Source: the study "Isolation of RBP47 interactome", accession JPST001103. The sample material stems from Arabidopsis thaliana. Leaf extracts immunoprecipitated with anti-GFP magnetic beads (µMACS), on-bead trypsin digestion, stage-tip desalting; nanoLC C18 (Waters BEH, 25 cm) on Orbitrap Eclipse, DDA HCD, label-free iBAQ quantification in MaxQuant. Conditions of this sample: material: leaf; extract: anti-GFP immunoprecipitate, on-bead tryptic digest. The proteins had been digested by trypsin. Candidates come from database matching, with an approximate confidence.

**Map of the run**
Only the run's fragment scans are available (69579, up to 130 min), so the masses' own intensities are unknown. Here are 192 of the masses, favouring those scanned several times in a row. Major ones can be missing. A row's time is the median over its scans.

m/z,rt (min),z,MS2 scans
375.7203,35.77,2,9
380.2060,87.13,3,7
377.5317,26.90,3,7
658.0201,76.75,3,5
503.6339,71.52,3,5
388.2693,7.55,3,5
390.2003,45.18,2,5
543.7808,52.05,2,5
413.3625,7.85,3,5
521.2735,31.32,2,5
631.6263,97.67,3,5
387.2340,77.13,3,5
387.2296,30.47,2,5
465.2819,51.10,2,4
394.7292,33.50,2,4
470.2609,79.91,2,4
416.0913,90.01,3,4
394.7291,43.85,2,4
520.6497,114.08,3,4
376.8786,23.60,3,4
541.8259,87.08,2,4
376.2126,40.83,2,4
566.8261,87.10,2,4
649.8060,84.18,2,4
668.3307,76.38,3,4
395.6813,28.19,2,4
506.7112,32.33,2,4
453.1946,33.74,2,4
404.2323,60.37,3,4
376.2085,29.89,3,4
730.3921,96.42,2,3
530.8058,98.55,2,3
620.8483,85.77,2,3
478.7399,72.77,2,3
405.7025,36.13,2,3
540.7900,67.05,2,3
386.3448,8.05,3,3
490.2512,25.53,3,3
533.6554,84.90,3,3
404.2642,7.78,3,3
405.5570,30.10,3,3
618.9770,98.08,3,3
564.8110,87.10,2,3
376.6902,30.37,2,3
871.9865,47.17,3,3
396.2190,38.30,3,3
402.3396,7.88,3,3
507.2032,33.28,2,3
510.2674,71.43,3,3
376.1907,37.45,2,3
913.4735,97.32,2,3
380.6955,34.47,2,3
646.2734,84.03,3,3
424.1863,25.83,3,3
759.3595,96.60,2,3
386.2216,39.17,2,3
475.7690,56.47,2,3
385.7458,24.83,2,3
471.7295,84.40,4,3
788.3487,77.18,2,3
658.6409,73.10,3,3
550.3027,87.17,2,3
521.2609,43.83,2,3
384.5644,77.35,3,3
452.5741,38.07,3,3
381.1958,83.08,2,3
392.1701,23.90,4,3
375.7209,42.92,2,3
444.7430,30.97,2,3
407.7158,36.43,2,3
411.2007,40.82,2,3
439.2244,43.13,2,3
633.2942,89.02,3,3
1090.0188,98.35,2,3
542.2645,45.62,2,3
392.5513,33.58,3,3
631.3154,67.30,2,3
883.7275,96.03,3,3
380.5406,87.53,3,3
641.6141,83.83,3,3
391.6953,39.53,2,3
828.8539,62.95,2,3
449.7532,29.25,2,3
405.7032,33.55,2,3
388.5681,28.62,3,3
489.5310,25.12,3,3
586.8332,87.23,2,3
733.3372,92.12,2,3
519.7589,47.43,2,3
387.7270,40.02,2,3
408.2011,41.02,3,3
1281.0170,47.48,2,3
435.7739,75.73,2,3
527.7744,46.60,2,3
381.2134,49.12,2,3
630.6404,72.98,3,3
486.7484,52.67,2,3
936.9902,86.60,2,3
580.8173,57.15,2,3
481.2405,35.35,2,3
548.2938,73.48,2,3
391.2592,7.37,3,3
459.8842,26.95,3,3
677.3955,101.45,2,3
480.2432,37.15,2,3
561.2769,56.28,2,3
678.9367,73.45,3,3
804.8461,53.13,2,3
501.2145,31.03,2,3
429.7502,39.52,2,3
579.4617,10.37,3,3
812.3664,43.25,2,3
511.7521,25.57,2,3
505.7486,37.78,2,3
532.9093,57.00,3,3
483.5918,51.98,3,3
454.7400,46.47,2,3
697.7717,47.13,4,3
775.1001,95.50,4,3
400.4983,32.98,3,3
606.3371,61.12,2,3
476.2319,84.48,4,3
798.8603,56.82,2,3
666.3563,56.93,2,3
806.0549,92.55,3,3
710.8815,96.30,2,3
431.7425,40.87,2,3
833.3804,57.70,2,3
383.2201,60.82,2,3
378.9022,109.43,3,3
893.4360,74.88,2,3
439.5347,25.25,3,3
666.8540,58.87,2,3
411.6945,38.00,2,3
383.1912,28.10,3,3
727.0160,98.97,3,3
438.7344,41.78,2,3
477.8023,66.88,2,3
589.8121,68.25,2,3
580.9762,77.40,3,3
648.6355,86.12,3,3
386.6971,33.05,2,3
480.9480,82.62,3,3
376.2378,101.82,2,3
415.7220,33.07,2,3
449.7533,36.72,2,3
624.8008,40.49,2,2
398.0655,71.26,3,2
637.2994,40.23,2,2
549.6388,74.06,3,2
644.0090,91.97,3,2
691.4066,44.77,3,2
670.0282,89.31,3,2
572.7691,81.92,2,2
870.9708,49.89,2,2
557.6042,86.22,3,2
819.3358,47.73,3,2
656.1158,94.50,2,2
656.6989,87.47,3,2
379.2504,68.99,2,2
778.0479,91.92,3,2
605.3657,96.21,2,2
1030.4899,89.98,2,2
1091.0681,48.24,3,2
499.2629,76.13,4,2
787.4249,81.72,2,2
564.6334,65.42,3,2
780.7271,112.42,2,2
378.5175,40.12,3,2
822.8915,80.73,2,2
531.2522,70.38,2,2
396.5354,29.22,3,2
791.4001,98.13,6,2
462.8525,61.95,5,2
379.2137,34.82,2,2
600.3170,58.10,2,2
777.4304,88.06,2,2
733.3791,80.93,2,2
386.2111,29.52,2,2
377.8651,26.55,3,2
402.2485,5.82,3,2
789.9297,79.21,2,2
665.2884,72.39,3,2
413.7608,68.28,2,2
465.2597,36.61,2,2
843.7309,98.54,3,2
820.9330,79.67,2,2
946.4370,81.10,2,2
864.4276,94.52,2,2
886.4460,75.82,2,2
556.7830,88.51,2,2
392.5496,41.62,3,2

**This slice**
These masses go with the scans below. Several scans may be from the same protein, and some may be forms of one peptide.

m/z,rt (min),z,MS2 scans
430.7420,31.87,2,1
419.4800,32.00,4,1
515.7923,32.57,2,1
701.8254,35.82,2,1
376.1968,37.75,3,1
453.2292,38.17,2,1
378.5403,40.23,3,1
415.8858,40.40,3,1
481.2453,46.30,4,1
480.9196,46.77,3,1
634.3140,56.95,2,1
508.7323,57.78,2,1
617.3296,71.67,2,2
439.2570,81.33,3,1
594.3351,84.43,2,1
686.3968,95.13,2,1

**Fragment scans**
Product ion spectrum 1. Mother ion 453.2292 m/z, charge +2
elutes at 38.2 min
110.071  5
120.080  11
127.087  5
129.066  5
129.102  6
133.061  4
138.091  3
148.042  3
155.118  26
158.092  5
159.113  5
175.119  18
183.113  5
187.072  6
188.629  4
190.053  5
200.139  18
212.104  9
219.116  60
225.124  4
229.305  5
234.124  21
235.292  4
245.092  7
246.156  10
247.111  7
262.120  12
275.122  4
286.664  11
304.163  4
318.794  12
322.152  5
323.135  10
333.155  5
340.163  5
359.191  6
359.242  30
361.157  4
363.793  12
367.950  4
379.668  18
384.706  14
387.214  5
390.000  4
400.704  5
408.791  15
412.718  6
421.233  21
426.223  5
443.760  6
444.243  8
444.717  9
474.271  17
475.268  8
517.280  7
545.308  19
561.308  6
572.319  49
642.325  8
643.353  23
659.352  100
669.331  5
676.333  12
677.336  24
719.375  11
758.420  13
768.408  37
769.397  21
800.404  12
Peak annotations: 158.092 = y1-NH3; 175.119 = y1; 183.113 = b2-CH4SO; 219.116 = a2; 246.156 = y2; 247.111 = b2; 333.155 = a3; 359.242 = y3; 361.157 = b3; 421.233 = prec-CH4SO++; 444.717 = prec-NH3++; 474.271 = y4; 545.308 = y5; 642.325 = y6-NH3; 659.352 = y6; 758.420 = y7
Plausible peptides:
1. M[Oxidation]VNADLAR 0.99

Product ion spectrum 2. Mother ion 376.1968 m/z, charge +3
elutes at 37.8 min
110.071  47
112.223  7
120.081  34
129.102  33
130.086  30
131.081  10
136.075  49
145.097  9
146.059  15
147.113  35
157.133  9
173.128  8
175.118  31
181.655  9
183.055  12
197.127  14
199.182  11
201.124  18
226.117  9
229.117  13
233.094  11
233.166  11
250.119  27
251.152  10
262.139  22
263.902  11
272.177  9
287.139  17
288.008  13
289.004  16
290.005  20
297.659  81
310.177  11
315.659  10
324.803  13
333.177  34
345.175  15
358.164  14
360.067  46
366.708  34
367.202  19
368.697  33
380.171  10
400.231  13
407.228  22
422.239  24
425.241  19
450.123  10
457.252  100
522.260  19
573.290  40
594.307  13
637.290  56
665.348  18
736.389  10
Peak annotations: 110.071 = imm H; 136.075 = imm Y; 175.118 = y1; 226.117 = internal GPA; 250.119 = a2; 297.659 = y6++; 333.177 = y7++; 368.697 = y8++; 400.231 = y4; 425.241 = y9++; 457.252 = y5; 594.307 = y6; 665.348 = y7; 736.389 = y8
Plausible peptides:
1. NYLAAHGGPAR 0.99

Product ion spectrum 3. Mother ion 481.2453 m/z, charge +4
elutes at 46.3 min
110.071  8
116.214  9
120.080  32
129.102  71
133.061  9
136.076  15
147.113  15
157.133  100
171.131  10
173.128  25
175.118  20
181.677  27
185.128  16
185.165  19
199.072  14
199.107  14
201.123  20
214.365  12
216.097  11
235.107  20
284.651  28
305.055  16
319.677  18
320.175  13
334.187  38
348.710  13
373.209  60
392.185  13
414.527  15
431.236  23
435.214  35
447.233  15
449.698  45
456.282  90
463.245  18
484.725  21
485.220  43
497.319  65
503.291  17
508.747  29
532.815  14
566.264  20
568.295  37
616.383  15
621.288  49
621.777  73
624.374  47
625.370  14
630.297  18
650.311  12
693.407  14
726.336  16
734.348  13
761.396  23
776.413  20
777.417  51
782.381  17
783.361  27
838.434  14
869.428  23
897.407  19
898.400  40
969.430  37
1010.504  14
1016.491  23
Peak annotations: 110.071 = imm H; 129.102 = y1-H2O; 147.113 = y1; 373.209 = y3; 392.185 = y7++; 456.282 = b4; 484.725 = y9++; 624.374 = b6; 726.336 = y6; 783.361 = y7; 838.434 = b9-NH3; 897.407 = y8
Plausible peptides:
1. KVDLPASSGVANGESHPEK 0.90

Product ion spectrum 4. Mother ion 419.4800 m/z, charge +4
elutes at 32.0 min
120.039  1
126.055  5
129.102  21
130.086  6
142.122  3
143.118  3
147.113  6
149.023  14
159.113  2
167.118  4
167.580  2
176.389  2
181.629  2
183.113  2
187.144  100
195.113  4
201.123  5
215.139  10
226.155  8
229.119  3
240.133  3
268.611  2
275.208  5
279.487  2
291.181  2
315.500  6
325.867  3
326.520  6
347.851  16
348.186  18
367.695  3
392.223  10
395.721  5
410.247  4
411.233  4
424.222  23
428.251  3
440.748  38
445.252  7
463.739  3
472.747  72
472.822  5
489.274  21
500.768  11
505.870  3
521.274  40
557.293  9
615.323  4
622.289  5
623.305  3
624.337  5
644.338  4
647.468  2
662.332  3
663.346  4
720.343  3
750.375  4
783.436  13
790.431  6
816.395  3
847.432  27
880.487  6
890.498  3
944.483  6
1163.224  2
Peak annotations: 129.102 = y1-H2O; 130.086 = y1-NH3; 147.113 = y1; 226.155 = b2; 275.208 = y2; 395.721 = y6++; 424.222 = b11+++; 428.251 = b4; 445.252 = y7++; 500.768 = y8-H2O++; 557.293 = b5; 615.323 = y10-NH3++; 662.332 = y5; 790.431 = y6
Plausible peptides:
1. KPTTEVEVKEEEKK selected as M+1 0.99

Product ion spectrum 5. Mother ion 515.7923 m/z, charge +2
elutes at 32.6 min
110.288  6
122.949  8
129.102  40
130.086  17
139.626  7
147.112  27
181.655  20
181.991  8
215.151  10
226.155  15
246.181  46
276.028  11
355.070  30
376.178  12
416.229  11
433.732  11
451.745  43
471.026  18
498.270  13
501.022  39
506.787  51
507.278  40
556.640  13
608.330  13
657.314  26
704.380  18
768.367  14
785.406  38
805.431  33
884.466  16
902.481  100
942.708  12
Peak annotations: 129.102 = y1-H2O; 130.086 = y1-NH3; 147.112 = y1; 226.155 = b2; 246.181 = y2; 433.732 = b8-H2O++; 451.745 = y8++; 506.787 = prec-H2O++; 507.278 = prec-NH3++; 704.380 = y6; 768.367 = b7-NH3; 785.406 = b7; 805.431 = y7; 884.466 = b8; 902.481 = y8
Plausible peptides:
1. KPTTEVEVK 0.99

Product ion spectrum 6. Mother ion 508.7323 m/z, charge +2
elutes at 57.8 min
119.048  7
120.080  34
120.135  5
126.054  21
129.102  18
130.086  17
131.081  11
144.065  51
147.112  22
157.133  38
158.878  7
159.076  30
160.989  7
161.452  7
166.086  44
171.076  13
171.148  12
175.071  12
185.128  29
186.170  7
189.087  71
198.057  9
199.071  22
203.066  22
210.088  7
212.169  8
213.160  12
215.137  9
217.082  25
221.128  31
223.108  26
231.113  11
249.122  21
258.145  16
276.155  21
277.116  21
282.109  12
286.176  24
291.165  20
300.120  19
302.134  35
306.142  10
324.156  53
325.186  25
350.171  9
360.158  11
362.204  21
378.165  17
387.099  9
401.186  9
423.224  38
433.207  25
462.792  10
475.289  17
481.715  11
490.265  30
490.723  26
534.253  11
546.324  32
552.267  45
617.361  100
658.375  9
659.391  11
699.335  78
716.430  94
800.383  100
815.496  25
Peak annotations: 120.080 = imm F; 129.102 = y1-H2O; 130.086 = y1-NH3; 147.112 = y1; 189.087 = a2; 199.071 = b2-H2O; 217.082 = b2; 258.145 = y2-H2O; 276.155 = y2; 300.120 = b3-H2O; 350.171 = y5++; 360.158 = internal TFE-H2O; 378.165 = internal TFE; 423.224 = y3; 534.253 = y4-H2O; 552.267 = y4; 699.335 = y5; 800.383 = y6
Plausible peptides:
1. DTTFEFEK 0.99
Probably mixed in: SDVVAAIASGK, charge 2, m/z 509.28; its peaks: 203.066 = b2; 291.165 = y3; 302.134 = b3; 362.204 = y4; 475.289 = y5; 546.324 = y6; 617.361 = y7; 716.430 = y8; 815.496 = y9

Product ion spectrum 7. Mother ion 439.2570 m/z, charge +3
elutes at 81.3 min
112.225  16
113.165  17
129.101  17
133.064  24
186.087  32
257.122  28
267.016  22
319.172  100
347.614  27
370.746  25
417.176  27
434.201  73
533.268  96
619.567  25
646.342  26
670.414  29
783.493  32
Peak annotations: 319.172 = y3; 417.176 = y4-NH3; 434.201 = y4; 533.268 = y5; 646.342 = y6; 670.414 = b6; 783.493 = b7
Plausible peptides:
1. KLVLESIVDSGR 0.90

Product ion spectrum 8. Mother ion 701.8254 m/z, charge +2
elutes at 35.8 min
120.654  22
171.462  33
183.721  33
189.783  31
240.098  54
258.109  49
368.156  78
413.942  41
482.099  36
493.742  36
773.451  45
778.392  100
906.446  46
Peak annotations: 240.098 = b2; 258.109 = internal QE; 368.156 = b3; 778.392 = y7; 906.446 = y8
Plausible peptides:
1. [Gln->pyro-Glu]-QQQEQSTTLDNK 0.90

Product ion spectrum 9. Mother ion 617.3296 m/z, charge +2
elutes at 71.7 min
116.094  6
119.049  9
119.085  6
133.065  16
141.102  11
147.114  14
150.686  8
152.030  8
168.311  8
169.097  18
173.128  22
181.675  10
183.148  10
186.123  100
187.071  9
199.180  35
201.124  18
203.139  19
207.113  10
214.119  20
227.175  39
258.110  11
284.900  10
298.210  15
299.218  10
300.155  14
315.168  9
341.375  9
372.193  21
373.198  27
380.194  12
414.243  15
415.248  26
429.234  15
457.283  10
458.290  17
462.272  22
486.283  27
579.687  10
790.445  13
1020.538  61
Peak annotations: 147.114 = y1; 186.123 = a2; 214.119 = b2; 315.168 = b3; 462.272 = y4; 790.445 = y7; 1020.538 = y9
Plausible peptides:
1. NVTENTLMAIK 0.98

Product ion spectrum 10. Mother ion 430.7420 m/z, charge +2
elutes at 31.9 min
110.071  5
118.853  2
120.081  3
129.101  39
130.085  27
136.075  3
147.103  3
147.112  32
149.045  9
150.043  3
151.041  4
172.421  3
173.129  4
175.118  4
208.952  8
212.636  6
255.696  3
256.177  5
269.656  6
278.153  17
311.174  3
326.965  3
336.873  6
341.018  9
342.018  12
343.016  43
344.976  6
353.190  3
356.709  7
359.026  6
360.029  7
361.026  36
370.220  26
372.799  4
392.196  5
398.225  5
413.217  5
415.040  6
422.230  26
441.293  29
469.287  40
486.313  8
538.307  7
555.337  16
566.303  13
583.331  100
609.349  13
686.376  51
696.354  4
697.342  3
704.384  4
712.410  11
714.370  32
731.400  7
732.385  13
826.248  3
Peak annotations: 129.101 = y1-H2O; 130.085 = y1-NH3; 147.112 = y1; 256.177 = b2; 278.153 = y2; 353.190 = b3-NH3; 370.220 = b3; 392.196 = y3; 422.230 = prec-NH3++; 441.293 = a4; 469.287 = b4; 555.337 = a5; 566.303 = b5-NH3; 583.331 = b5; 686.376 = a6; 696.354 = b6-H2O; 697.342 = b6-NH3; 714.370 = b6
Plausible peptides:
1. RVNVNMK 0.99

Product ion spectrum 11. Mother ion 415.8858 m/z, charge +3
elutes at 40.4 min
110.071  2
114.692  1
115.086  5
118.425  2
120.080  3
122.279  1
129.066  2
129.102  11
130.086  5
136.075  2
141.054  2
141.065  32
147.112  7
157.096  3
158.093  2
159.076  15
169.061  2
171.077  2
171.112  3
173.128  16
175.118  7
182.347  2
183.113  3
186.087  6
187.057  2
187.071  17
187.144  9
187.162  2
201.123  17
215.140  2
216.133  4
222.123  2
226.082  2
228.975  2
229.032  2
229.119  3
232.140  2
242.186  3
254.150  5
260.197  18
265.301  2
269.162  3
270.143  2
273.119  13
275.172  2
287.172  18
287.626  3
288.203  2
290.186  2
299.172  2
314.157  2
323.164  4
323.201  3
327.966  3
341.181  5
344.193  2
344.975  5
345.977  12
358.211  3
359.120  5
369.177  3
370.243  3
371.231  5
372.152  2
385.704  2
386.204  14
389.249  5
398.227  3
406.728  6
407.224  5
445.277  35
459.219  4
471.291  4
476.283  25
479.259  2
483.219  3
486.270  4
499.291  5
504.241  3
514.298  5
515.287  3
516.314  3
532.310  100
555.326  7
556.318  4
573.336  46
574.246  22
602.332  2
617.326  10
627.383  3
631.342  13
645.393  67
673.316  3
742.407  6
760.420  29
Peak annotations: 158.093 = y1-NH3; 175.118 = y1; 216.133 = b2; 287.172 = y5++; 287.626 = b5++; 288.203 = y2; 344.193 = b3; 359.120 = internal QDD; 385.704 = y7-NH3++; 389.249 = y3; 459.219 = b4; 476.283 = y4; 555.326 = y5-H2O; 573.336 = y5; 574.246 = b5; 673.316 = b6
Plausible peptides:
1. SKQDDVPSTLR 0.99

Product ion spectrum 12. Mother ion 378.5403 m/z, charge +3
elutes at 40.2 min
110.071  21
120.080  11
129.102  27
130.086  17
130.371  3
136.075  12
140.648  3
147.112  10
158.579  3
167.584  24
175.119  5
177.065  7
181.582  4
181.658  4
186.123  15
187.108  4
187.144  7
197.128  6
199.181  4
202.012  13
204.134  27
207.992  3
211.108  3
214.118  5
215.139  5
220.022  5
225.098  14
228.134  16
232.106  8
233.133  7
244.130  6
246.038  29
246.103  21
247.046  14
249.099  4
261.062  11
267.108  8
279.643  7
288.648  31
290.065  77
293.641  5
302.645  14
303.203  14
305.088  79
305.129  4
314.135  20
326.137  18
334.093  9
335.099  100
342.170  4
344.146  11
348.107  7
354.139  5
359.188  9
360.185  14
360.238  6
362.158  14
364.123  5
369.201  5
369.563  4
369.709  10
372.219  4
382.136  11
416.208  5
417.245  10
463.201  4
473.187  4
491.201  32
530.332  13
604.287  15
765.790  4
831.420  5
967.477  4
Peak annotations: 110.071 = imm H; 129.102 = y1-H2O; 130.086 = y1-NH3; 147.112 = y1; 181.582 = b3++; 186.123 = y2-H2O; 187.108 = y2-NH3; 204.134 = y2; 225.098 = b2; 246.103 = b4++; 293.641 = b5-H2O++; 302.645 = b5++; 303.203 = y3; 344.146 = b3-H2O; 354.139 = internal SHE; 359.188 = b6++; 362.158 = b3; 416.208 = b7++; 417.245 = y4; 463.201 = a4; 473.187 = b4-H2O; 491.201 = b4; 530.332 = y5; 604.287 = b5; 831.420 = b7
Plausible peptides:
1. HSHEILNVGK 0.99

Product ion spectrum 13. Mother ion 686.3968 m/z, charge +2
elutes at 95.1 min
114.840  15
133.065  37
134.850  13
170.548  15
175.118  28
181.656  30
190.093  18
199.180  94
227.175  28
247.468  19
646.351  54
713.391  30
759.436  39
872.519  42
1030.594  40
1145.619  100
Peak annotations: 175.118 = y1; 199.180 = a2; 227.175 = b2; 646.351 = y5; 759.436 = y6; 872.519 = y7; 1030.594 = y9; 1145.619 = y10
Plausible peptides:
1. IIDGTLLTQIER 0.99

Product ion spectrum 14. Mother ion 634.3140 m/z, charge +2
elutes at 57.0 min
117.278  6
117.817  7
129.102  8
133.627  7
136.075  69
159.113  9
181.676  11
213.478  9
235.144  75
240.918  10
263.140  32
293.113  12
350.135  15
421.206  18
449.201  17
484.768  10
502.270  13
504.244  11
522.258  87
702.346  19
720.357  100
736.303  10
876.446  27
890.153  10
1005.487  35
Peak annotations: 129.102 = y1-H2O; 136.075 = imm Y; 235.144 = a2; 263.140 = b2; 293.113 = internal YE; 350.135 = internal YEG; 421.206 = a4; 449.201 = b4; 504.244 = y4-H2O; 522.258 = y4; 702.346 = y6-H2O; 720.357 = y6; 876.446 = y8; 1005.487 = y9
Plausible peptides:
1. VYEGVPTPYDK 0.99

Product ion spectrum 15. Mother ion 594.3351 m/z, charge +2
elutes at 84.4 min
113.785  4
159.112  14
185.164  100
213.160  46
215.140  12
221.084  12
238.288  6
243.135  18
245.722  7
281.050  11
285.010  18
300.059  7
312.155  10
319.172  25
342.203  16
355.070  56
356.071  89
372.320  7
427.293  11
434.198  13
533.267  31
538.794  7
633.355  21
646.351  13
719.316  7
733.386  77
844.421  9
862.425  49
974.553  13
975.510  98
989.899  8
Compared with scan 7, this peptide measures about 128.09 Da lighter. The peaks in common include scan 7's y3, y4, y5 and y6.
Peak annotations: 185.164 = a2; 213.160 = b2; 215.140 = internal LE-CO; 243.135 = internal LE; 319.172 = y3; 342.203 = internal VLE; 434.198 = y4; 533.267 = y5; 646.351 = y6; 733.386 = y7; 844.421 = y8-H2O; 862.425 = y8; 975.510 = y9
Plausible peptides:
1. LVLESIVDSGR 0.99

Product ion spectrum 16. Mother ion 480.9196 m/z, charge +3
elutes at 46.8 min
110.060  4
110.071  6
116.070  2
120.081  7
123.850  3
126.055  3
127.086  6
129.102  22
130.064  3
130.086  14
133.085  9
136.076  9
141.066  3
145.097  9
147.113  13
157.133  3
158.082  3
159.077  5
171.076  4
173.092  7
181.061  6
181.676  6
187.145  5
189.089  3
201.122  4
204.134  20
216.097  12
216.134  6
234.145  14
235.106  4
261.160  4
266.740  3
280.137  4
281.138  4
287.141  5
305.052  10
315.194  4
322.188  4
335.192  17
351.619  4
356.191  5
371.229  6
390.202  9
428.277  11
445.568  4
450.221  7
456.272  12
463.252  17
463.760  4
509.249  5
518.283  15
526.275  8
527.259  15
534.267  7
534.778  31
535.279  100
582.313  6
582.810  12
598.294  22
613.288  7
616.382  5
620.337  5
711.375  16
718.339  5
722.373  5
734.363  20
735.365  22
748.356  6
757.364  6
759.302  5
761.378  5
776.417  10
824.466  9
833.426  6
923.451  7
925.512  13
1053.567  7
Peak annotations: 110.071 = imm H; 129.102 = y1-H2O; 130.086 = y1-NH3; 145.097 = a2; 147.113 = y1; 173.092 = b2; 204.134 = y2; 322.188 = internal LAH; 356.191 = y7++; 390.202 = y4; 463.252 = y9++; 509.249 = y5-H2O; 518.283 = y10-H2O++; 526.275 = b10++; 527.259 = y5; 582.313 = y11-H2O++; 582.810 = y11-NH3++; 598.294 = y6; 711.375 = y7; 824.466 = y8; 925.512 = y9; 1053.567 = y10
Plausible peptides:
1. ATSQQTLLAHADGK 0.99

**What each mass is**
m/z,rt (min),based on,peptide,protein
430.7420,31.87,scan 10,RVNVNMK,RPL4D (or a close relative)
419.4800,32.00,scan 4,KPTTEVEVKEEEKK selected as M+1,ERD14
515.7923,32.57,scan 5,KPTTEVEVK,ERD14
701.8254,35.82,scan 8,[Gln->pyro-Glu]-QQQEQSTTLDNK,U1-type domain-containing protein (Q8LFS1)
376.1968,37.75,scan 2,NYLAAHGGPAR,Uncharacterized protein (A0A178VWY9)
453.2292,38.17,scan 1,M[Oxidation]VNADLAR,RPL4D (or a close relative)
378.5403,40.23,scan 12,HSHEILNVGK,At2g37990
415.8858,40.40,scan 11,SKQDDVPSTLR,Uncharacterized protein (A0A178VWY9)
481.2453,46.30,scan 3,KVDLPASSGVANGESHPEK,U1-type domain-containing protein (Q8LFS1)
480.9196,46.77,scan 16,ATSQQTLLAHADGK,U1-type domain-containing protein (Q8LFS1)
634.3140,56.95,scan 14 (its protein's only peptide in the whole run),VYEGVPTPYDK,RPL13AD (rests on one peptide)
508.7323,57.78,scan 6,DTTFEFEK,RPL24C
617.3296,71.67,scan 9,NVTENTLMAIK,RPL24C
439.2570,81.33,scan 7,KLVLESIVDSGR,U1-type domain-containing protein (Q8LFS1)
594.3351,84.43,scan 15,LVLESIVDSGR,U1-type domain-containing protein (Q8LFS1)
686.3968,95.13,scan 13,IIDGTLLTQIER,At4g34450

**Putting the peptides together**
- Scans 1 and 10: 2 peptides of Large ribosomal subunit protein uL4y (RPL4D, P49691). These scans cover residues 120-126 and 291-298 of its 407 residues. Each could also come from a close relative.
- Scans 2 and 11: 2 peptides of Uncharacterized protein (At2g45520, A0A178VWY9). These scans cover residues 12-22 and 30-40 of its 205 residues.
- Scans 3, 7, 8, 15 and 16: 5 peptides of U1-type domain-containing protein (Q8LFS1). These scans cover residues 104-117, 130-141, 156-174 and 232-243 of its 275 residues.
- Scans 4 and 5: 2 peptides of Dehydrin ERD14 (ERD14, P42763). These scans cover residues 103-116 of its 185 residues.
- Scans 6 and 9: 2 peptides of Probable ribosome biogenesis protein RLP24 (RPL24C, O22165). These scans cover residues 66-73 and 84-94 of its 159 residues.